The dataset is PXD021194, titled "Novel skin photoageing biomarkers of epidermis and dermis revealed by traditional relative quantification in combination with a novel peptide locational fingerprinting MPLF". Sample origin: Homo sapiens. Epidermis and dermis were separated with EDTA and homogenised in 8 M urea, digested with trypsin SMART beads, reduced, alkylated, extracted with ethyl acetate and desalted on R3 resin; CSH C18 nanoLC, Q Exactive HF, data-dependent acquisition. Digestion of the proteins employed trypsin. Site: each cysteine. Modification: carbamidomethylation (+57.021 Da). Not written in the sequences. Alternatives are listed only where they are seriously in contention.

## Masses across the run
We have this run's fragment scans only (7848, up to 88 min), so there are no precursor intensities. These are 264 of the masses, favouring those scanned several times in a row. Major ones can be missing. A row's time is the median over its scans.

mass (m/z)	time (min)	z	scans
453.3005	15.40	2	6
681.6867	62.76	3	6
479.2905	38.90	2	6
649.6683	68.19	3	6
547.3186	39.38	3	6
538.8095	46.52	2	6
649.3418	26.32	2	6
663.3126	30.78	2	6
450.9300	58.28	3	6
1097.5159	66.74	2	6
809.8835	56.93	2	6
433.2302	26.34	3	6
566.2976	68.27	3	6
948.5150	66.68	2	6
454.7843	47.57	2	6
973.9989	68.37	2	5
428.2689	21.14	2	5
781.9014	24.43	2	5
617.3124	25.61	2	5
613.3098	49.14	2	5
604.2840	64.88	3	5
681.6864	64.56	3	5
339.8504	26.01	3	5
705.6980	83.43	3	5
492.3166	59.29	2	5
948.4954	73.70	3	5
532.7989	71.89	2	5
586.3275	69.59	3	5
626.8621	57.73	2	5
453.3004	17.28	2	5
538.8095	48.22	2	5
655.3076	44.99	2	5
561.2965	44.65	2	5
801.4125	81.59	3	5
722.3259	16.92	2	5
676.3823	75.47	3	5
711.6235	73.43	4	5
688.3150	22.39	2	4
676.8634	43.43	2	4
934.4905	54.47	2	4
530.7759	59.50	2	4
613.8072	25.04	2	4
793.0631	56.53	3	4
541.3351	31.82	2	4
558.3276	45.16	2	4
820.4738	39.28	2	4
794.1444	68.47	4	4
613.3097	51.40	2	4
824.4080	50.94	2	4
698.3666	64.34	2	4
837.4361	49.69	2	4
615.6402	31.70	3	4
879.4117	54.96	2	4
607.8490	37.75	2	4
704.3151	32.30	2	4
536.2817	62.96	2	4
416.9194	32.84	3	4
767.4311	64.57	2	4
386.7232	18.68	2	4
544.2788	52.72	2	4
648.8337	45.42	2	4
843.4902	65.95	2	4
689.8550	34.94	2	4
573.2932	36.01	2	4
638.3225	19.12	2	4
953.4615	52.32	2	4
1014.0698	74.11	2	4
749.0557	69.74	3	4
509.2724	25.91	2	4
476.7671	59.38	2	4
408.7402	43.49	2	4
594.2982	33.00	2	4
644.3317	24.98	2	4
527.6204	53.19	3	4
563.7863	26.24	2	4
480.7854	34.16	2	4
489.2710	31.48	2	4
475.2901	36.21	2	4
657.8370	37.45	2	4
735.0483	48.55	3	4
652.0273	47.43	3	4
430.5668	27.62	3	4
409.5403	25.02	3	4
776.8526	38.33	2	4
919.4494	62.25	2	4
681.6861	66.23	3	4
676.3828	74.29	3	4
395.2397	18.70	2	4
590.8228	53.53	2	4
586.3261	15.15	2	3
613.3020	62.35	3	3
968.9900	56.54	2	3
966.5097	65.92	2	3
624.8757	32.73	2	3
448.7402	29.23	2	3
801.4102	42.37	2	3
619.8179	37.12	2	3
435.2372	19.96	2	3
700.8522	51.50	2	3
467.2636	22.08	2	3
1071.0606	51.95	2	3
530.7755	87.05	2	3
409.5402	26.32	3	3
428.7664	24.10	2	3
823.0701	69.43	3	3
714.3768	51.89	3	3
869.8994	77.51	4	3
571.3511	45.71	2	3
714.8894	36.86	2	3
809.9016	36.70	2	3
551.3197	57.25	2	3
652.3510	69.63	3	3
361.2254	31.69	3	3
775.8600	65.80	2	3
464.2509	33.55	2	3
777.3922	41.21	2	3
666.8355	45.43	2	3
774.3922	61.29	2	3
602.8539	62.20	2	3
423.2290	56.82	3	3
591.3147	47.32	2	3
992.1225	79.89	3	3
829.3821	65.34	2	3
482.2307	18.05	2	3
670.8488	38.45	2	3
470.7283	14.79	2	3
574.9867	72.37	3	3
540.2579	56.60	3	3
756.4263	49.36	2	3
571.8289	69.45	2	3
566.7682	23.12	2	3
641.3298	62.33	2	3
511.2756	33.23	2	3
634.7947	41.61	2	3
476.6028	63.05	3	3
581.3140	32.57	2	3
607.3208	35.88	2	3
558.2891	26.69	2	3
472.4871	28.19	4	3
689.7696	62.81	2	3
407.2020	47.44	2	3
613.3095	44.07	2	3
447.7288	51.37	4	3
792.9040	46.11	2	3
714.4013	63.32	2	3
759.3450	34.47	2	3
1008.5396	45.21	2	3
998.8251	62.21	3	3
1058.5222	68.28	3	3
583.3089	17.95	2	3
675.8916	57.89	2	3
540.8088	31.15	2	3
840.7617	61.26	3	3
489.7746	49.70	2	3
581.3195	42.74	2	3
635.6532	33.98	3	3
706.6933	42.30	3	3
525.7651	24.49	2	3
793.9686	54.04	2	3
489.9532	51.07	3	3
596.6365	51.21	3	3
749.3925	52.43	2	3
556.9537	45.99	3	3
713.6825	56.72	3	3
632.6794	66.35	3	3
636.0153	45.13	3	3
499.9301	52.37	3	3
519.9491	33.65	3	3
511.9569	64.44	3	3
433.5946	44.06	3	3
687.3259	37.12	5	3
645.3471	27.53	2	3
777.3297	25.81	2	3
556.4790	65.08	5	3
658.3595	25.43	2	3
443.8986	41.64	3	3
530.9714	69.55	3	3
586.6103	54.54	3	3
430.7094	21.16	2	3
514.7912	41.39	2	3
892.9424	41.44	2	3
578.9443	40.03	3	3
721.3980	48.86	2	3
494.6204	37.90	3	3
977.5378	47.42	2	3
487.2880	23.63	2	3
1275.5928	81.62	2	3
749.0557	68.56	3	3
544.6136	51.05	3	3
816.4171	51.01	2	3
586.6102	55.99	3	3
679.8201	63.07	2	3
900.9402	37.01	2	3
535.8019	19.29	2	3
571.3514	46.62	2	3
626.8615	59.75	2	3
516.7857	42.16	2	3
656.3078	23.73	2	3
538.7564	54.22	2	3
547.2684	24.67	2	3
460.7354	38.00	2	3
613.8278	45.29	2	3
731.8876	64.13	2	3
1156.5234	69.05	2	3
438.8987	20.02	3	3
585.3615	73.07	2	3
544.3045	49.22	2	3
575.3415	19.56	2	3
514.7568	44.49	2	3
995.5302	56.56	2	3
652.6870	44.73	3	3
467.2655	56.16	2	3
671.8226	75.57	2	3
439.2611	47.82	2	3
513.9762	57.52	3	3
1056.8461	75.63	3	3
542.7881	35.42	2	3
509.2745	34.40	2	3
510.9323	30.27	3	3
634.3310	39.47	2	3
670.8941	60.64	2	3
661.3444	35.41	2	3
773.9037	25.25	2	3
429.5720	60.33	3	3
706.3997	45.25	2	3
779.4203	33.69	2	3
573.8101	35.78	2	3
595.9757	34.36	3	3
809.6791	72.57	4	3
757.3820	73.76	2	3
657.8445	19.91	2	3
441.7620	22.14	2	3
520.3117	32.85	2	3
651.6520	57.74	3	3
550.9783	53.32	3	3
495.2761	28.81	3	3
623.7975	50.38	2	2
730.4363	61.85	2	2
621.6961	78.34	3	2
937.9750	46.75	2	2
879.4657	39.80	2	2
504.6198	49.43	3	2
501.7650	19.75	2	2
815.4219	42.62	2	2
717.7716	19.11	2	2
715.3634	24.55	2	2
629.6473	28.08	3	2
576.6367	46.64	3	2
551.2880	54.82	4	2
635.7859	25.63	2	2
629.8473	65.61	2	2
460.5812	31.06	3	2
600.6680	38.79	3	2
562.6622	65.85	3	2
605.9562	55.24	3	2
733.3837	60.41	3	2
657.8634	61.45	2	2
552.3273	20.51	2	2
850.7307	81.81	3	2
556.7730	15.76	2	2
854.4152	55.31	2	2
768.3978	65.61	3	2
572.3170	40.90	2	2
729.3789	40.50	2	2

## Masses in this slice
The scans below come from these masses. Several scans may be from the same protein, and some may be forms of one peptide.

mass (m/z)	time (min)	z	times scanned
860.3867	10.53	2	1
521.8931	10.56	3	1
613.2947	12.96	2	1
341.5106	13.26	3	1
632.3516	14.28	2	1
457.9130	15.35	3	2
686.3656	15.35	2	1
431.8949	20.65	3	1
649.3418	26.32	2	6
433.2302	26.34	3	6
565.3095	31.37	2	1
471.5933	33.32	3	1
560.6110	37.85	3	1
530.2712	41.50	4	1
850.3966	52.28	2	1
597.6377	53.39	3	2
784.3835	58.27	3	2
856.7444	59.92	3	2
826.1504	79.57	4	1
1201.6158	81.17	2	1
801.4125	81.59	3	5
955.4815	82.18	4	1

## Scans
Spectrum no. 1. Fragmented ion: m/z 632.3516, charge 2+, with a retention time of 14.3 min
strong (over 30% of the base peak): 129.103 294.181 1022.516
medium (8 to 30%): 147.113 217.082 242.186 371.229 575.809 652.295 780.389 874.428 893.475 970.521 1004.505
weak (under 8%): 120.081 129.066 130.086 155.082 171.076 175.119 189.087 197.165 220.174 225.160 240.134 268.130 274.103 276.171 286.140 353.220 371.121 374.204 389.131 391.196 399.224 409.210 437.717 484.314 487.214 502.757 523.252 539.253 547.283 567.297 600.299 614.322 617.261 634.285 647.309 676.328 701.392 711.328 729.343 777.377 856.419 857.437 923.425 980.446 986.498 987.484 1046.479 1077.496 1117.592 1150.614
Interpretation: IKEIKENDFK
Certainty: firm, 99%
Could also be: -
Source protein: Asporin (ASPN, Q9BXN1)
Fragment assignments:
- F immonium, 120.081
- y1-H2O, 129.103
- y1-NH3, 130.086
- y1, 147.113
- b2-NH3, 225.160
- b2, 242.186
- y2-H2O, 276.171
- y2, 294.181
- b3-H2O, 353.220
- b3, 371.229
- y3-H2O, 391.196
- y3, 409.210
- b4, 484.314
- internal KEND, 487.214
- y8-H2O 2+, 502.757
- y4, 523.252
- y9-NH3 2+, 567.297
- y9 2+, 575.809
- y5-H2O, 634.285
- y5, 652.295
- y6, 780.389
- y7, 893.475
- b8, 970.521
- y8-H2O, 1004.505
- y8, 1022.516
- b9, 1117.592
- y9, 1150.614

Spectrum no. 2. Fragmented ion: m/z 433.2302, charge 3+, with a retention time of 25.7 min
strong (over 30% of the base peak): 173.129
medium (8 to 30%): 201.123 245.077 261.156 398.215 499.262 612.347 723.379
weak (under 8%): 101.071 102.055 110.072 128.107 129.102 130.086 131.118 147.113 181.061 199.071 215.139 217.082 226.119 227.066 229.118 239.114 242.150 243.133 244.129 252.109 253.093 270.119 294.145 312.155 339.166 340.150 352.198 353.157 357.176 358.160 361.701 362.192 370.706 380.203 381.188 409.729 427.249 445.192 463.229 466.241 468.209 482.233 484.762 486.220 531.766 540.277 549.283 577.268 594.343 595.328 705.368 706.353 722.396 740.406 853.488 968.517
Interpretation: SLEDLQLTHNK
Certainty: firm, 99%
Could also be: -
Source protein: Lumican (LUM, P51884)
Fragment assignments:
- Q immonium, 101.071
- E immonium, 102.055
- H immonium, 110.072
- y1-H2O, 129.102
- y1-NH3, 130.086
- y1, 147.113
- a2, 173.129
- b2, 201.123
- internal LT, 215.139
- internal ED-CO, 217.082
- internal ED-H2O, 227.066
- internal DL, 229.118
- internal TH, 239.114
- internal LQ, 242.150
- internal LE, 243.133
- y2-NH3, 244.129
- internal ED, 245.077
- internal HN, 252.109
- y2, 261.156
- b3-H2O, 312.155
- internal LED-H2O, 340.150
- internal LTH, 352.198
- internal THN, 353.157
- internal DLQ, 357.176
- internal LED, 358.160
- y6-H2O 2+, 361.701
- y6-NH3 2+, 362.192
- y6 2+, 370.706
- y3-H2O, 380.203
- y3-NH3, 381.188
- y3, 398.215
- y7 2+, 427.249
- b4, 445.192
- internal LTHN, 466.241
- y4-NH3, 482.233
- y8 2+, 484.762
- internal EDLQ, 486.220
- y4, 499.262
- y9 2+, 549.283
- y5, 612.347
- y6-H2O, 722.396
- y6-NH3, 723.379
- y6, 740.406
- y7, 853.488
- y8, 968.517

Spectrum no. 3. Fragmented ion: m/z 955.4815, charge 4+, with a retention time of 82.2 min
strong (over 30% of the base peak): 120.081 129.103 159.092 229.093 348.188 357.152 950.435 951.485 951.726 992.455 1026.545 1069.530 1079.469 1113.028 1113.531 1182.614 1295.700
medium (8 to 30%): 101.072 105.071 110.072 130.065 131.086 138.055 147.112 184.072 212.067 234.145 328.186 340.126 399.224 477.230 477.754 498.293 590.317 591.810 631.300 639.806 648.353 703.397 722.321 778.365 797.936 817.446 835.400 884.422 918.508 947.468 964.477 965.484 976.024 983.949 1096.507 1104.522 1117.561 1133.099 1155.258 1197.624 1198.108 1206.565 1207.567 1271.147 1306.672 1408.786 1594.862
Interpretation: NNQIDHIDEKAFENVTDLQWLILDHNLLENSK
Certainty: firm, 99%
Could also be: -
Source protein: Lumican (LUM, P51884)
Fragment assignments:
- Q immonium, 101.072
- H immonium, 110.072
- F immonium, 120.081
- y1-H2O, 129.103
- y1, 147.112
- W immonium, 159.092
- b2-NH3, 212.067
- b2, 229.093
- y2, 234.145
- b3-NH3, 340.126
- y3, 348.188
- b3, 357.152
- y4, 477.230
- y8 2+, 477.754
- y5, 590.317
- y10 2+, 591.810
- b11-NH3 2+, 631.300
- b11 2+, 639.806
- y11 2+, 648.353
- y6, 703.397
- b6, 722.321
- y13 2+, 797.936
- y7, 817.446
- b7, 835.400
- b15 2+, 884.422
- y15 2+, 918.508
- b8, 950.435
- y16 2+, 976.024
- b17-NH3 2+, 983.949
- b17 2+, 992.455
- y17 2+, 1026.545
- y9, 1069.530
- b9, 1079.469
- b19-NH3 2+, 1104.522
- b19 2+, 1113.028
- b19 2+ isotope, 1113.531
- y19 2+, 1133.099
- y10, 1182.614
- y20 2+, 1197.624
- b10, 1207.567
- y21 2+, 1271.147
- y11, 1295.700
- y22 2+, 1306.672
- y12, 1408.786
- y13, 1594.862

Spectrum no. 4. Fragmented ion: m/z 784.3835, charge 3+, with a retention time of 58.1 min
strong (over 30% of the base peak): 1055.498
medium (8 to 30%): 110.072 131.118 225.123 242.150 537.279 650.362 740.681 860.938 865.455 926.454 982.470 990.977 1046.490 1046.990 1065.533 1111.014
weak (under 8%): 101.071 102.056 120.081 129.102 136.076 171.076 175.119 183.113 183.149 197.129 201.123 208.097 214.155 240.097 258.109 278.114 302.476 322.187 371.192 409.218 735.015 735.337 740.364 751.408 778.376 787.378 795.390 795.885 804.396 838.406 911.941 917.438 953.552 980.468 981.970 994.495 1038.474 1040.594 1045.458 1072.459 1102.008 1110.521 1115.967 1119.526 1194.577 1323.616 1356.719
Interpretation: LQEEMLQREEAENTLQSFR
Certainty: firm, 99%
Could also be: -
Source protein: Vimentin (VIM, P08670)
Fragment assignments:
- Q immonium, 101.071
- E immonium, 102.056
- F immonium, 120.081
- y1, 175.119
- a2, 214.155
- b2-NH3, 225.123
- internal QE-H2O, 240.097
- b2, 242.150
- internal QE, 258.109
- y2, 322.187
- b3, 371.192
- y3, 409.218
- y4, 537.279
- y5, 650.362
- b12-NH3 2+, 735.337
- y12 2+, 740.364
- y6, 751.408
- parent-H2O 3+, 778.376
- y13-H2O 2+, 795.390
- y13-NH3 2+, 795.885
- y13 2+, 804.396
- y14 2+, 860.938
- y7, 865.455
- y15 2+, 926.454
- y16-H2O 2+, 981.970
- y16-NH3 2+, 982.470
- y16 2+, 990.977
- y8, 994.495
- y17-H2O 2+, 1046.490
- y17-NH3 2+, 1046.990
- y17 2+, 1055.498
- y9, 1065.533
- y18-H2O 2+, 1110.521
- y18-NH3 2+, 1111.014
- y18 2+, 1119.526
- y10, 1194.577
- y11, 1323.616

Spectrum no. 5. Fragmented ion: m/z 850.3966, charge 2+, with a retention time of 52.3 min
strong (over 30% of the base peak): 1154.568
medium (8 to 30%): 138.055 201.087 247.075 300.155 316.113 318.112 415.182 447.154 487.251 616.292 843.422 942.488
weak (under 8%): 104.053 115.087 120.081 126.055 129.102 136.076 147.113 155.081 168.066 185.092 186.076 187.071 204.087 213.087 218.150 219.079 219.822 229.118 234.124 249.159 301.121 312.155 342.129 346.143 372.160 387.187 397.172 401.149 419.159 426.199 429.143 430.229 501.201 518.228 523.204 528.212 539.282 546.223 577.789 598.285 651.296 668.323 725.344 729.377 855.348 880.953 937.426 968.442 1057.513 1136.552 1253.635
Interpretation: MDAEVPDVNIEGPDAK
Certainty: firm, 99%
Could also be: -
Source protein: Neuroblast differentiation-associated protein AHNAK (AHNAK, Q09666)
Fragment assignments:
- M immonium, 104.053
- y1-H2O, 129.102
- y1, 147.113
- internal GP, 155.081
- internal PD-CO, 185.092
- internal DA, 187.071
- internal AE, 201.087
- internal PD, 213.087
- y2, 218.150
- a2, 219.079
- internal EV, 229.118
- b2, 247.075
- internal AEV, 300.155
- internal VPD, 312.155
- internal DAE, 316.113
- b3, 318.112
- internal DAEV, 415.182
- a4, 419.159
- internal PDVN, 426.199
- b4-H2O, 429.143
- y4, 430.229
- b4, 447.154
- y5, 487.251
- a5, 518.228
- b5-H2O, 528.212
- internal PDVNI, 539.282
- b5, 546.223
- y11 2+, 577.789
- y6-H2O, 598.285
- y6, 616.292
- internal PDVNIE, 668.323
- y7, 729.377
- y8, 843.422
- y9, 942.488
- y10, 1057.513
- y11-H2O, 1136.552
- y11, 1154.568
- y12, 1253.635

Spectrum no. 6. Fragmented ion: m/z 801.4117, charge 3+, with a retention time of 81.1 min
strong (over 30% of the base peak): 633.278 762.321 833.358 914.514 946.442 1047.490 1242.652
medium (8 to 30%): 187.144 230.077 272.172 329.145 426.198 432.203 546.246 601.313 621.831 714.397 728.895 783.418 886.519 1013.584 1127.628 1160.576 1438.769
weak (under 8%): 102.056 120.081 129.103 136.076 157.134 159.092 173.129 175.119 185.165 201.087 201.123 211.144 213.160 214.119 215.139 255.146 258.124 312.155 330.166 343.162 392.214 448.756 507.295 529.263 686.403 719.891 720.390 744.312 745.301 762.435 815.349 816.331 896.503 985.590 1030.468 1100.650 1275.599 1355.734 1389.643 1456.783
Interpretation: MRDVVLSIVNDLTIAESNCPR
Certainty: firm, 99%
Could also be: -
Source protein: Collagen alpha-3(VI) chain (COL6A3, P12111)
Fragment assignments:
- E immonium, 102.056
- internal LS-CO, 173.129
- y1, 175.119
- internal VL-CO, 185.165
- internal LT-CO, 187.144
- internal AE, 201.087
- internal LS, 201.123
- internal VL, 213.160
- internal VN, 214.119
- internal LT, 215.139
- internal ND, 230.077
- y2-NH3, 255.146
- y2, 272.172
- internal DLT-H2O, 312.155
- internal VND, 329.145
- internal DLT, 330.166
- internal NDL, 343.162
- b7-H2O 2+, 392.214
- y3, 432.203
- b8-H2O 2+, 448.756
- b9 2+, 507.295
- y4, 546.246
- b5, 601.313
- b11 2+, 621.831
- y5, 633.278
- a6, 686.403
- b6, 714.397
- b13-H2O 2+, 719.891
- b13-NH3 2+, 720.390
- b13 2+, 728.895
- y6-H2O, 744.312
- y6-NH3, 745.301
- y6, 762.321
- b7-H2O, 783.418
- y7-H2O, 815.349
- y7-NH3, 816.331
- y7, 833.358
- a8, 886.519
- b8-H2O, 896.503
- b8, 914.514
- y8, 946.442
- a9, 985.590
- b9, 1013.584
- y9-NH3, 1030.468
- y9, 1047.490
- b10, 1127.628
- y10, 1160.576
- b11, 1242.652
- y11, 1275.599
- b12, 1355.734
- y12, 1389.643
- b13-H2O, 1438.769
- b13, 1456.783

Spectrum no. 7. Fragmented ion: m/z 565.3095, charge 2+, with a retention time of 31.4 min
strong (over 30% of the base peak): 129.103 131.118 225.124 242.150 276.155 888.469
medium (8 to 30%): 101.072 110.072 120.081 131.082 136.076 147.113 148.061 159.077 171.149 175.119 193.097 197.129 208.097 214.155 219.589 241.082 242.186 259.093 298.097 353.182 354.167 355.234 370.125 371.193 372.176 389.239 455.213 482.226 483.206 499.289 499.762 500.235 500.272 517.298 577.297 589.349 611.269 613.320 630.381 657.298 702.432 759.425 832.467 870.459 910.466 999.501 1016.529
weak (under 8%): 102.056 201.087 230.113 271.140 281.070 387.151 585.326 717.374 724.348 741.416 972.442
Interpretation: LQEELRWR
Certainty: firm, 99%
Could also be: -
Source protein: Butyrophilin subfamily 2 member A1 (BTN2A1, Q7KYR7) (or a close relative)
Fragment assignments:
- Q immonium, 101.072
- E immonium, 102.056
- y1, 175.119
- a2, 214.155
- b2-NH3, 225.124
- internal EE-H2O, 241.082
- b2, 242.150
- internal EE, 259.093
- b3-H2O, 353.182
- b3-NH3, 354.167
- b3, 371.193
- internal EEL, 372.176
- internal QEE, 387.151
- b4-H2O, 482.226
- b4-NH3, 483.206
- y3-H2O, 499.289
- y7-H2O 2+, 499.762
- b4, 500.235
- y3-NH3, 500.272
- y3, 517.298
- a5, 585.326
- b5, 613.320
- y4, 630.381
- y5-H2O, 741.416
- y5, 759.425
- y6-H2O, 870.459
- y6, 888.469
- y7-NH3, 999.501
- y7, 1016.529

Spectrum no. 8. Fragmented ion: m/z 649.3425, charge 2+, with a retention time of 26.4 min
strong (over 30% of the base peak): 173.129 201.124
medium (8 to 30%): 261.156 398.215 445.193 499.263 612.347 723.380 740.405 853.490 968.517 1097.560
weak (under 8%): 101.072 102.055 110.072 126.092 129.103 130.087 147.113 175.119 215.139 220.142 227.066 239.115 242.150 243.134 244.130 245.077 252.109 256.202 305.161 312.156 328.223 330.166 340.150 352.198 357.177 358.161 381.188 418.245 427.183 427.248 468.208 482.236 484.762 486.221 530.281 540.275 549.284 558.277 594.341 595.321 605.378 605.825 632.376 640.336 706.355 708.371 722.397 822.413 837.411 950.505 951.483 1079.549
Same neutral mass as scan 2, at another charge. Recurring here: that scan's y4, y5, y6, y7, y7 2+, y8, y8 2+ and y9 2+.
Interpretation: SLEDLQLTHNK
Certainty: firm, 99%
Could also be: -
Source protein: Lumican (LUM, P51884)
Fragment assignments:
- Q immonium, 101.072
- E immonium, 102.055
- H immonium, 110.072
- y1-H2O, 129.103
- y1-NH3, 130.087
- y1, 147.113
- a2, 173.129
- b2, 201.124
- internal LT, 215.139
- internal ED-H2O, 227.066
- internal TH, 239.115
- internal LQ, 242.150
- internal LE, 243.134
- y2-NH3, 244.130
- internal ED, 245.077
- internal HN, 252.109
- y2, 261.156
- b3-H2O, 312.156
- b3, 330.166
- internal LED-H2O, 340.150
- internal LTH, 352.198
- internal DLQ, 357.177
- internal LED, 358.161
- y3-NH3, 381.188
- y3, 398.215
- y7-H2O 2+, 418.245
- b4-H2O, 427.183
- y7 2+, 427.248
- b4, 445.193
- y4-NH3, 482.236
- y8 2+, 484.762
- internal EDLQ, 486.221
- y4, 499.263
- a5, 530.281
- y9 2+, 549.284
- b5, 558.277
- y5-H2O, 594.341
- y5-NH3, 595.321
- y10 2+, 605.825
- y5, 612.347
- parent-H2O 2+, 640.336
- y6-H2O, 722.397
- y6-NH3, 723.380
- y6, 740.405
- y7, 853.490
- y8-H2O, 950.505
- y8-NH3, 951.483
- y8, 968.517
- y9-H2O, 1079.549
- y9, 1097.560

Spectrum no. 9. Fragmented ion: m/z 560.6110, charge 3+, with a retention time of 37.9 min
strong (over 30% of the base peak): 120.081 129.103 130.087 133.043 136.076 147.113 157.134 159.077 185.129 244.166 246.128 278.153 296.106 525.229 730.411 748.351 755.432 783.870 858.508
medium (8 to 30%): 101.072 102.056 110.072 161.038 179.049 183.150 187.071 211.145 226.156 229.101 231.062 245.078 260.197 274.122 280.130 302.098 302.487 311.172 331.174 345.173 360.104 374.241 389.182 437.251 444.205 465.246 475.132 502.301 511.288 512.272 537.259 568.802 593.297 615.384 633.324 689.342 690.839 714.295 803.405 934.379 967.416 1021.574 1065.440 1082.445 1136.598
Interpretation: LADDEDYKDIQNLK
Certainty: firm, 99%
Could also be: -
Source protein: Spectrin alpha chain, erythrocytic 1 (SPTA1, P02549)
Fragment assignments:
- Q immonium, 101.072
- E immonium, 102.056
- y1-H2O, 129.103
- y1-NH3, 130.087
- Y immonium, 136.076
- y1, 147.113
- a2, 157.134
- b2, 185.129
- y2, 260.197
- internal ADD, 302.098
- internal DDE, 360.104
- y3, 374.241
- internal DDED, 475.132
- y4, 502.301
- y8 2+, 511.288
- y9 2+, 568.802
- y5, 615.384
- y10 2+, 633.324
- y11 2+, 690.839
- y6, 730.411
- y12 2+, 748.351
- y13 2+, 783.870
- y7, 858.508
- y8, 1021.574
- b9, 1065.440
- y9, 1136.598

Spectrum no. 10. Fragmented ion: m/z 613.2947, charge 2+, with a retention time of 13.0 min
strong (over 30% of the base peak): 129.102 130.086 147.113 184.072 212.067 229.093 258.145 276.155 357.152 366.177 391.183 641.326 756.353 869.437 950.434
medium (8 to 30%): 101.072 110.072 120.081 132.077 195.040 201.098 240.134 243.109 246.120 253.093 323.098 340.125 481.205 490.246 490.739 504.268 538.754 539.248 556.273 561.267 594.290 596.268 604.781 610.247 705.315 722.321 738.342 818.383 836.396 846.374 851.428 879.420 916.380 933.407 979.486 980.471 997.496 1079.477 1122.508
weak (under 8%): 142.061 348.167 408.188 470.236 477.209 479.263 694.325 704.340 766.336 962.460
Against scan 3, the neutral mass is about 2593.32 Da lighter. Shared peaks include that scan's b2, b3, b6, b8, b9 and y1.
Interpretation: NNQIDHIDEK
Certainty: firm, 99%
Could also be: -
Source protein: Lumican (LUM, P51884)
Fragment assignments:
- Q immonium, 101.072
- H immonium, 110.072
- y1-H2O, 129.102
- y1-NH3, 130.086
- y1, 147.113
- a2, 201.098
- b2-NH3, 212.067
- b2, 229.093
- internal NQ, 243.109
- internal DH, 253.093
- y2-H2O, 258.145
- y2, 276.155
- b3-NH3, 340.125
- b3, 357.152
- internal IDH, 366.177
- y3, 391.183
- b4, 470.236
- internal IDHI, 479.263
- internal DHID, 481.205
- y8-H2O 2+, 490.246
- y8-NH3 2+, 490.739
- y4, 504.268
- y9 2+, 556.273
- parent-NH3 2+, 604.781
- y5, 641.326
- a6, 694.325
- b6, 722.321
- y6-H2O, 738.342
- y6, 756.353
- b7-NH3, 818.383
- y7-H2O, 851.428
- y7, 869.437
- b8-NH3, 933.407
- b8, 950.434
- y8-H2O, 979.486
- y8-NH3, 980.471
- y8, 997.496
- b9, 1079.477

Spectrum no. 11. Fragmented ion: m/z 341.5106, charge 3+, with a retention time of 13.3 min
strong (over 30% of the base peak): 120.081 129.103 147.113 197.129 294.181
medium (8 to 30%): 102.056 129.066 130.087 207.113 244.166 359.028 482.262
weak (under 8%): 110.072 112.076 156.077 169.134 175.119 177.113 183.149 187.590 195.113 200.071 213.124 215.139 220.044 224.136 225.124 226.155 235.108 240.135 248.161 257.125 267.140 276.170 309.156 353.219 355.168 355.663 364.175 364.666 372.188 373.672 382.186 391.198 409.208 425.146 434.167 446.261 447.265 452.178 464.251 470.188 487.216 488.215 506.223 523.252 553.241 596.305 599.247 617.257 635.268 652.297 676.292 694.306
Against scan 1, the neutral mass is about 241.18 Da lighter. Shared peaks include that scan's y1, y2, y3, y4 and y5.
Interpretation: EIKENDFK
Certainty: firm, 99%
Could also be: -
Source protein: Asporin (ASPN, Q9BXN1)
Fragment assignments:
- a1, 102.056
- F immonium, 120.081
- y1-H2O, 129.103
- y1-NH3, 130.087
- y1, 147.113
- b3-H2O 2+, 177.113
- a2, 215.139
- b2-H2O, 225.124
- y2-H2O, 276.170
- y2, 294.181
- b3-H2O, 353.219
- internal KEN, 372.188
- y6-NH3 2+, 382.186
- y3-H2O, 391.198
- y3, 409.208
- b4-H2O, 482.262
- internal KEND, 487.216
- y4-NH3, 506.223
- y4, 523.252
- b5-H2O, 596.305
- y5-NH3, 635.268
- y5, 652.297

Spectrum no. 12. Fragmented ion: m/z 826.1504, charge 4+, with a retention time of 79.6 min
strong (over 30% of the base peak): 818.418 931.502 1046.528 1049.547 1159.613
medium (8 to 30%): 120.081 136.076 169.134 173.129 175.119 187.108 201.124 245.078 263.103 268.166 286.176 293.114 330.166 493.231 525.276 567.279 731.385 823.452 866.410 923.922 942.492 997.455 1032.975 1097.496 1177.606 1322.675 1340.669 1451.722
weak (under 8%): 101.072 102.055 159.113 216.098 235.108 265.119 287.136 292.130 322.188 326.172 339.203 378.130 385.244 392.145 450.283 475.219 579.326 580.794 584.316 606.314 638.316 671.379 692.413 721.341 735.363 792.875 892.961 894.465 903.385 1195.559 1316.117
Interpretation: VSVVANTPSGPVEAFDFDEYQPEMLEKFR
Certainty: firm, 99%
Could also be: -
Source protein: Collagen alpha-3(VI) chain (COL6A3, P12111)
Fragment assignments:
- Q immonium, 101.072
- E immonium, 102.055
- F immonium, 120.081
- Y immonium, 136.076
- a2, 159.113
- y1, 175.119
- b2, 187.108
- internal NT, 216.098
- internal FD-CO, 235.108
- internal DE, 245.078
- internal FD, 263.103
- internal EY-CO, 265.119
- b3-H2O, 268.166
- b3, 286.176
- internal ANT, 287.136
- internal YQ, 292.130
- internal EY, 293.114
- y2, 322.188
- internal PVE, 326.172
- internal DFD, 378.130
- b4, 385.244
- internal FDE, 392.145
- y3, 450.283
- y8 2+, 525.276
- internal PSGPVE, 567.279
- y4, 579.326
- y9-NH3 2+, 580.794
- b7, 671.379
- y5, 692.413
- y11 2+, 735.363
- y12 2+, 792.875
- y6, 823.452
- y13 2+, 866.410
- b10-H2O, 894.465
- y14 2+, 923.922
- y15 2+, 997.455
- y16 2+, 1032.975
- y8, 1049.547
- y17 2+, 1097.496
- y9, 1177.606
- y19 2+, 1195.559
- y22 2+, 1316.117
- y10, 1340.669

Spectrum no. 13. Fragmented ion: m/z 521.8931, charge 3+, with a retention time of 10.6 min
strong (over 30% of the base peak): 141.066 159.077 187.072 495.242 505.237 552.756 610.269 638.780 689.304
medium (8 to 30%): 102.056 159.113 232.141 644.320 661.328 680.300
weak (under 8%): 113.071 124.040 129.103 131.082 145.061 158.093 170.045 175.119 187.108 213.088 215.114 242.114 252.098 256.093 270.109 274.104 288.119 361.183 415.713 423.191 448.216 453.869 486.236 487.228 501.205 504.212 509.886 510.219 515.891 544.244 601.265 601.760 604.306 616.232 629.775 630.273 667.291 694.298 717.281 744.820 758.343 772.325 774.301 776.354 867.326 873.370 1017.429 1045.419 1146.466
Interpretation: GETGDDGRDGVGSEGR
Certainty: firm, 99%
Could also be: -
Source protein: Collagen alpha-3(VI) chain (COL6A3, P12111)
Fragment assignments:
- E immonium, 102.056
- internal GS, 145.061
- y1-NH3, 158.093
- a2, 159.077
- y1, 175.119
- b2, 187.072
- y2-NH3, 215.114
- y2, 232.141
- internal TGD-H2O, 256.093
- b3-H2O, 270.109
- internal TGD, 274.104
- b3, 288.119
- y3, 361.183
- y4, 448.216
- y10-H2O 2+, 486.236
- y5-H2O, 487.228
- y10 2+, 495.242
- y5, 505.237
- parent-H2O 3+, 515.891
- y11-NH3 2+, 544.244
- y11 2+, 552.756
- y12-H2O 2+, 601.265
- y12-NH3 2+, 601.760
- y6, 604.306
- y12 2+, 610.269
- y13-H2O 2+, 629.775
- y13-NH3 2+, 630.273
- y13 2+, 638.780
- y7, 661.328
- y14-H2O 2+, 680.300
- y14 2+, 689.304
- y15-H2O 2+, 744.820
- y8-H2O, 758.343
- y8, 776.354

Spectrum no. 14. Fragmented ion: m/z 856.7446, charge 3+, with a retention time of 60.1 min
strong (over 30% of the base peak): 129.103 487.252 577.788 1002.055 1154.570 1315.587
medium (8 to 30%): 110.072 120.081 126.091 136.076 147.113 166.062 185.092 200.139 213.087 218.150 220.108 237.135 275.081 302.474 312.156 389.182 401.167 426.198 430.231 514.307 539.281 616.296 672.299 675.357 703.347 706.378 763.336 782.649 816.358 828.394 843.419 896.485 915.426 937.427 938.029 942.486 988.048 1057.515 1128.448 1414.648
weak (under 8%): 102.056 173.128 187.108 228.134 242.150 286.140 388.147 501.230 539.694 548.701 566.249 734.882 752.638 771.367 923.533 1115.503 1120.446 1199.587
Against scan 5, the neutral mass is about 868.43 Da heavier. Shared peaks include scan 5's y4, y5, y6, y8, y9, y10, y11 and y11 2+. Shifted by that mass: scan 5's b2 to 1115.503 (b11 here), b4 to 1315.587 (b13 here), b5 to 1414.648 (b14 here).
Interpretation: ADVDVSGPKMDAEVPDVNIEGPDAK
Certainty: firm, 99%
Could also be: -
Source protein: Neuroblast differentiation-associated protein AHNAK (AHNAK, Q09666)
Fragment assignments:
- E immonium, 102.056
- y1-H2O, 129.103
- y1, 147.113
- y2-H2O, 200.139
- y2, 218.150
- b3, 286.140
- internal VPD, 312.156
- b4, 401.167
- internal PDVN, 426.198
- y4, 430.231
- y5, 487.252
- internal PDVNI, 539.281
- y11 2+, 577.788
- y6, 616.296
- internal PKMDAE, 672.299
- y8, 843.419
- y9, 942.486
- y10, 1057.515
- b11, 1115.503
- y11, 1154.570
- b13, 1315.587
- b14, 1414.648

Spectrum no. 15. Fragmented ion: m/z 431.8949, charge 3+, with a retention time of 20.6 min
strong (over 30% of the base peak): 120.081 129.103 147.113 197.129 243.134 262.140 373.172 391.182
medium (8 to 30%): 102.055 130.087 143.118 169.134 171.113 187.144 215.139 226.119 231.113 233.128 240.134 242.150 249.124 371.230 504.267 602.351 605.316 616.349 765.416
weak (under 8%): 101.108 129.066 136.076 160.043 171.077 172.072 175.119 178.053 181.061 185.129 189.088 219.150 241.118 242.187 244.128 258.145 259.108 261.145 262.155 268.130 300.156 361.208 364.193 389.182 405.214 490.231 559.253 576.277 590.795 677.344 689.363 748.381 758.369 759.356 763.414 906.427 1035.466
Interpretation: LKEFGNTLEDK
Certainty: firm, 99%
Could also be: -
Source protein: Apolipoprotein C-I (APOC1, P02654)
Fragment assignments:
- K immonium, 101.108
- E immonium, 102.055
- F immonium, 120.081
- y1-H2O, 129.103
- y1-NH3, 130.087
- y1, 147.113
- internal GN, 172.072
- internal TL-CO, 187.144
- internal TL-H2O, 197.129
- internal TL, 215.139
- internal KE-H2O, 240.134
- b2, 242.187
- internal LE, 243.134
- y2-H2O, 244.128
- internal KE, 258.145
- y2, 262.140
- b3, 371.230
- y3-H2O, 373.172
- y3, 391.182
- internal KEF, 405.214
- y4, 504.267
- y10 2+, 590.795
- y5, 605.316
- b6, 689.363
- y7-H2O, 758.369
- y7-NH3, 759.356
- y8-NH3, 906.427
- y9-NH3, 1035.466

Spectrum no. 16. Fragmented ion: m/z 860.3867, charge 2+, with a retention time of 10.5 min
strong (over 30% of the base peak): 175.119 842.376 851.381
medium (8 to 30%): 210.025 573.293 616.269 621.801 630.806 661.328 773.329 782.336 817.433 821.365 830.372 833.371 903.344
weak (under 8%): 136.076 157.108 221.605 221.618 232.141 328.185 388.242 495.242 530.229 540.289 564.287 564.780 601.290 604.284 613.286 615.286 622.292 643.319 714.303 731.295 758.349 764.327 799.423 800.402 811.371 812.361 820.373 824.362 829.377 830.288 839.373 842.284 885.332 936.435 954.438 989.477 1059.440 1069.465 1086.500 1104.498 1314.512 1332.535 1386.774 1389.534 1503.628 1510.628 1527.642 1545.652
Interpretation: GETGDDRGDGVGSEGRR
Certainty: tentative, 50%
Could also be: GETGDDGRDGVGSEGRR - speculative, 25%; anything else - speculative, 25%
The peaks leave doubt about the order of one residue pair.
Fragment assignments for the leading candidate:
- y1-H2O, 157.108
- y1, 175.119
- y3, 388.242
- y10 2+, 495.242
- y11-H2O 2+, 564.287
- y11-NH3 2+, 564.780
- y11 2+, 573.293
- y12-H2O 2+, 621.801
- y12-NH3 2+, 622.292
- y12 2+, 630.806
- b7, 731.295
- y15-H2O 2+, 758.349
- b16-H2O 2+, 764.327
- b16 2+, 773.329
- y8-H2O, 799.423
- y8-NH3, 800.402
- y8, 817.433
- parent-H2O 2+, 851.381
- b9-H2O, 885.332
- b9, 903.344
- y10, 989.477
- b11, 1059.440
- b14-H2O, 1314.512
- b14, 1332.535
- b16-H2O, 1527.642
- b16, 1545.652

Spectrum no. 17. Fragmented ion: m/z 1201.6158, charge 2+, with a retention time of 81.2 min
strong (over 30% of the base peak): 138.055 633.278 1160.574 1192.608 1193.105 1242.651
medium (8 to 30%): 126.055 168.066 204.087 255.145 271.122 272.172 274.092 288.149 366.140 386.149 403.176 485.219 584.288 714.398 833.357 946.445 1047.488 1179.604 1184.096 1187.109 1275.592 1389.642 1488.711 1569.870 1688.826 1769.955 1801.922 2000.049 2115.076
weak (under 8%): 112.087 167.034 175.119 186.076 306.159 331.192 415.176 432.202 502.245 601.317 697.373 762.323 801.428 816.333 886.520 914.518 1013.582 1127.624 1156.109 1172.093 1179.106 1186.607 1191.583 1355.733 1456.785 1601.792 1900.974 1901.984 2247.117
The same neutral mass as scan 6, in a different charge state and at about the same time. The peaks in common include scan 6's y5, y6, y7, y8, y9, y10, y11 and y12.
Interpretation: MRDVVLSIVNDLTIAESNCPR
Certainty: firm, 99%
Could also be: -
Source protein: Collagen alpha-3(VI) chain (COL6A3, P12111)
Fragment assignments:
- R-NH3 immonium, 112.087
- y1, 175.119
- y2-NH3, 255.145
- b2-NH3, 271.122
- y2, 272.172
- b2, 288.149
- b3-NH3, 386.149
- b3, 403.176
- y3-NH3, 415.176
- y3, 432.202
- b4-NH3, 485.219
- b4, 502.245
- b5-NH3, 584.288
- b5, 601.317
- y5, 633.278
- b6-NH3, 697.373
- b6, 714.398
- y6, 762.323
- b7, 801.428
- y7-NH3, 816.333
- y7, 833.357
- a8, 886.520
- b8, 914.518
- y8, 946.445
- b9, 1013.582
- y9, 1047.488
- b10, 1127.624
- y10, 1160.574
- parent-H2O 2+, 1192.608
- parent-NH3 2+, 1193.105
- b11, 1242.651
- y11, 1275.592
- b12, 1355.733
- y12, 1389.642
- b13, 1456.785
- y13, 1488.711
- b14, 1569.870
- y14, 1601.792
- y15, 1688.826
- b16, 1769.955
- y16, 1801.922
- y17, 1900.974
- y17 isotope, 1901.984
- y18, 2000.049
- y19, 2115.076

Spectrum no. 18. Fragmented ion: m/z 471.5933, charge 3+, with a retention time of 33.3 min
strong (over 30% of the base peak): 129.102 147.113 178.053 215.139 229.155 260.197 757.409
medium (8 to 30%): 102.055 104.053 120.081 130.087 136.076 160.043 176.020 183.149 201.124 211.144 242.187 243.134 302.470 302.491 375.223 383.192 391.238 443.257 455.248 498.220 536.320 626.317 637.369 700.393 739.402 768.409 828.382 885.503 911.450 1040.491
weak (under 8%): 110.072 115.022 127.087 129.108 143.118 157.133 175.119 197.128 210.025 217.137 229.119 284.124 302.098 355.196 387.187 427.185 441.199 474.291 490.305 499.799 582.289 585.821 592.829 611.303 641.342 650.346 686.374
Interpretation: LEGDLKGPEVDIK
Certainty: good, 95%
Could also be: -
Source protein: Neuroblast differentiation-associated protein AHNAK (AHNAK, Q09666)
Fragment assignments:
- E immonium, 102.055
- y1-H2O, 129.102
- y1-NH3, 130.087
- y1, 147.113
- a2, 215.139
- y2-H2O, 242.187
- b2, 243.134
- y2, 260.197
- internal GPE, 284.124
- internal EGD, 302.098
- y3, 375.223
- internal GPEV, 383.192
- internal PEVD, 441.199
- y8 2+, 443.257
- y4, 474.291
- y9 2+, 499.799
- y11 2+, 585.821
- y12-H2O 2+, 641.342
- y12 2+, 650.346
- y6, 700.393
- y7-H2O, 739.402
- y7, 757.409
- y8, 885.503

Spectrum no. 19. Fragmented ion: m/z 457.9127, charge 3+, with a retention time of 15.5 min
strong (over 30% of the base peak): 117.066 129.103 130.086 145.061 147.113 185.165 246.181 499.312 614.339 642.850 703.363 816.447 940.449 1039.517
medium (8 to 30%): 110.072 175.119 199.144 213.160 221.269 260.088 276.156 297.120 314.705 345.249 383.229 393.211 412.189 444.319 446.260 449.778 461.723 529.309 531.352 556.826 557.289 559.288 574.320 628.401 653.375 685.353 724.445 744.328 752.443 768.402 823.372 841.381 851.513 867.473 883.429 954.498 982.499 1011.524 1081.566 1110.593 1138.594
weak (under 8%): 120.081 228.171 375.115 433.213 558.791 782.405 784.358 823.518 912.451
Interpretation: SGDDVRNPSVVVK
Certainty: firm, 99%
Could also be: -
Source protein: Collagen alpha-3(VI) chain (COL6A3, P12111)
Fragment assignments:
- a2, 117.066
- y1-H2O, 129.103
- y1-NH3, 130.086
- b2, 145.061
- y1, 147.113
- internal VV, 199.144
- y2-H2O, 228.171
- y2, 246.181
- b3, 260.088
- y6 2+, 314.705
- y3, 345.249
- b4, 375.115
- internal PSVV, 383.229
- b8-H2O 2+, 412.189
- y4, 444.319
- y8 2+, 449.778
- y9 2+, 499.312
- y5, 531.352
- y10 2+, 556.826
- y11 2+, 614.339
- y6, 628.401
- y12 2+, 642.850
- b7, 744.328
- b8-H2O, 823.372
- b8, 841.381
Probable second peptide in the scan: VLEQGLEK (2+, m/z 458.26): b2 213.160, y2 276.156, y4 446.260, y5 574.320, y6 703.363, y7 816.447

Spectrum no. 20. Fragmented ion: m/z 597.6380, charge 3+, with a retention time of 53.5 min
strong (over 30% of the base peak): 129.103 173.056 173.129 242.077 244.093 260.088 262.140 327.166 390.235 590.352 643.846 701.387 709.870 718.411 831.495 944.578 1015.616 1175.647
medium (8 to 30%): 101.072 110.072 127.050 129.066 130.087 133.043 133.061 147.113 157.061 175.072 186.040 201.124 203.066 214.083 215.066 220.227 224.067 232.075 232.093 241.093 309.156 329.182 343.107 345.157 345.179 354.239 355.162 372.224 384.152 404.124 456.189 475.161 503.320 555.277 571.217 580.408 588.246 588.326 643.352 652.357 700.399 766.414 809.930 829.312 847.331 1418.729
Interpretation: GDSIDQCALIQSIKDK
Certainty: firm, 99%
Could also be: -
Source protein: Collagen alpha-3(VI) chain (COL6A3, P12111)
Fragment assignments:
- Q immonium, 101.072
- y1-H2O, 129.103
- y1-NH3, 130.087
- C(cam) immonium, 133.043
- y1, 147.113
- b2, 173.056
- internal SI-CO, 173.129
- internal DS-CO, 175.072
- internal SI, 201.124
- internal DS, 203.066
- internal CA, 232.075
- a3, 232.093
- b3-H2O, 242.077
- internal DQ, 244.093
- b3, 260.088
- y2, 262.140
- internal IQS, 329.182
- internal CAL, 345.157
- b4-H2O, 355.162
- y3-H2O, 372.224
- y3, 390.235
- internal DQC, 404.124
- internal DQCA, 475.161
- y4, 503.320
- y10 2+, 588.326
- y5, 590.352
- y11-H2O 2+, 643.352
- y11-NH3 2+, 643.846
- y11 2+, 652.357
- y6-H2O, 700.399
- y6-NH3, 701.387
- y12 2+, 709.870
- y6, 718.411
- y13 2+, 766.414
- y14 2+, 809.930
- b8-H2O, 829.312
- y7, 831.495
- b8, 847.331
- y8, 944.578
- y9, 1015.616
- y10, 1175.647
- y12, 1418.729

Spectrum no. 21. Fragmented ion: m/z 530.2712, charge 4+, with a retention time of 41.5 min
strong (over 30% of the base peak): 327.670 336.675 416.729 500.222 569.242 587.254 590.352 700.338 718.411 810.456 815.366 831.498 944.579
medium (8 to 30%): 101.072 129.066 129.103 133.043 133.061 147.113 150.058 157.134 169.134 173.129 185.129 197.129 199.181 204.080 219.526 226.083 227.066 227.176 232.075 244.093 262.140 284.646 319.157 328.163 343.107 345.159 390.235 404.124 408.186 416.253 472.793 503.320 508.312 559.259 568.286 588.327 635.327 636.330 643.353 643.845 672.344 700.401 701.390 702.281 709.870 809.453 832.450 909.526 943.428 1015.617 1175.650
Relative to scan 20, this peptide measures about 327.16 Da heavier. The peaks in common include scan 20's y5, y6, y7, y8, y9, y10, y10 2+ and y12 2+. Shifted by that mass: scan 20's b2 to 500.222 (b5 here), b3 to 587.254 (b6 here).
Interpretation: GNRGDSIDQCALIQSIKDK
Certainty: firm, 99%
Could also be: -
Source protein: Collagen alpha-3(VI) chain (COL6A3, P12111)
Fragment assignments:
- Q immonium, 101.072
- y1-H2O, 129.103
- C(cam) immonium, 133.043
- y1, 147.113
- internal AL-CO, 157.134
- internal AL, 185.129
- internal LI-CO, 199.181
- internal CA-CO, 204.080
- internal LI, 227.176
- internal CA, 232.075
- internal DQ, 244.093
- y2, 262.140
- internal CAL, 345.159
- y3, 390.235
- internal DQC, 404.124
- b8 2+, 408.186
- y7 2+, 416.253
- y8 2+, 472.793
- b5, 500.222
- y4, 503.320
- y9 2+, 508.312
- a6, 559.259
- b6-H2O, 569.242
- b6, 587.254
- y10 2+, 588.327
- y5, 590.352
- y11-H2O 2+, 643.353
- y11-NH3 2+, 643.845
- a7, 672.344
- b7, 700.338
- y6-H2O, 700.401
- y6-NH3, 701.390
- y12 2+, 709.870
- y6, 718.411
- b8, 815.366
- y7, 831.498
- b9, 943.428
- y8, 944.579
- y9, 1015.617
- y10, 1175.650

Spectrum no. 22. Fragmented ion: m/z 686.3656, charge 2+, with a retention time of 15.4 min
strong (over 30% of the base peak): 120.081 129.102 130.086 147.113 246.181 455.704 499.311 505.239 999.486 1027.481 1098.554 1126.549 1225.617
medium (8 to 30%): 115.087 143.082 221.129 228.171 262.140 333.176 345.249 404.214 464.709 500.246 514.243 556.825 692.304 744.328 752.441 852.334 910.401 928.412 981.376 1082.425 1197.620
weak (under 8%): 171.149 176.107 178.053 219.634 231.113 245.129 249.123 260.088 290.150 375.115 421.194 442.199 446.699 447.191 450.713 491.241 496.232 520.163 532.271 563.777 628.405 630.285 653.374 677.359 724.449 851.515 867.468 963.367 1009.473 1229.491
Same neutral mass as scan 19, in a different charge state and at about the same time. Recurring here: scan 19's b4, b7, y1, y2, y3, y6, y9 2+ and y10 2+.
Interpretation: SGDDVRNPSVVVK
Certainty: firm, 99%
Could also be: -
Source protein: Collagen alpha-3(VI) chain (COL6A3, P12111)
Fragment assignments:
- y1-H2O, 129.102
- y1-NH3, 130.086
- y1, 147.113
- y2-H2O, 228.171
- y2, 246.181
- b3, 260.088
- y3, 345.249
- b4, 375.115
- b8 2+, 421.194
- b9-H2O 2+, 455.704
- b9 2+, 464.709
- y9 2+, 499.311
- b10-H2O 2+, 505.239
- b10 2+, 514.243
- y10 2+, 556.825
- b11 2+, 563.777
- y6, 628.405
- b6, 630.285
- parent-H2O 2+, 677.359
- b7, 744.328
- b9-H2O, 910.401
- b9, 928.412
- a10, 999.486
- b10-H2O, 1009.473
- b10, 1027.481
- a11, 1098.554
- b11, 1126.549
- a12, 1197.620
- b12, 1225.617

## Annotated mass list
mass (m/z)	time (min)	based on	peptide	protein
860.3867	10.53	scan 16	GETGDDRGDGVGSEGRR (only a guess)	-
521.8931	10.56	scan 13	GETGDDGRDGVGSEGR	COL6A3
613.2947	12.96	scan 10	NNQIDHIDEK	LUM
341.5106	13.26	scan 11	EIKENDFK	ASPN
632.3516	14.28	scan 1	IKEIKENDFK	ASPN
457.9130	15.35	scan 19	SGDDVRNPSVVVK	COL6A3
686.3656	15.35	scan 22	SGDDVRNPSVVVK	COL6A3
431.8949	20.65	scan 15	LKEFGNTLEDK	APOC1
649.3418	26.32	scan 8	SLEDLQLTHNK	LUM
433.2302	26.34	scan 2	SLEDLQLTHNK	LUM
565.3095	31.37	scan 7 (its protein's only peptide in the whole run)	LQEELRWR	BTN2A1 (or a close relative) (rests on one peptide)
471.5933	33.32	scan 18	LEGDLKGPEVDIK	AHNAK
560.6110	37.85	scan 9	LADDEDYKDIQNLK	SPTA1
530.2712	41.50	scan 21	GNRGDSIDQCALIQSIKDK	COL6A3
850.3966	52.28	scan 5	MDAEVPDVNIEGPDAK	AHNAK
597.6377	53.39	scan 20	GDSIDQCALIQSIKDK	COL6A3
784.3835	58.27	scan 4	LQEEMLQREEAENTLQSFR	VIM
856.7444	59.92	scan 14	ADVDVSGPKMDAEVPDVNIEGPDAK	AHNAK
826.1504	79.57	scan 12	VSVVANTPSGPVEAFDFDEYQPEMLEKFR	COL6A3
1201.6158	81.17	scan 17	MRDVVLSIVNDLTIAESNCPR	COL6A3
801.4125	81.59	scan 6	MRDVVLSIVNDLTIAESNCPR	COL6A3
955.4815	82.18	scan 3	NNQIDHIDEKAFENVTDLQWLILDHNLLENSK	LUM

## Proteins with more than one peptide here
- Scans 1 and 11: 2 peptides of Asporin (ASPN, Q9BXN1). These scans cover residues 114-123 of its 380 residues.
- Scans 2, 3, 8 and 10: 3 peptides of Lumican (LUM, P51884). These scans cover residues 75-106 and 138-148 of its 338 residues.
- Scans 5, 14 and 18: 3 peptides of Neuroblast differentiation-associated protein AHNAK (AHNAK, Q09666). These scans cover residues 1409-1433 and 3568-3580 of its 5890 residues.
- Scans 6, 12, 13, 17, 19, 20, 21 and 22: 6 peptides of Collagen alpha-3(VI) chain (COL6A3, P12111). These scans cover residues 1144-1156, 1887-1915, 2291-2306, 2368-2386 and 2421-2441 of its 3177 residues.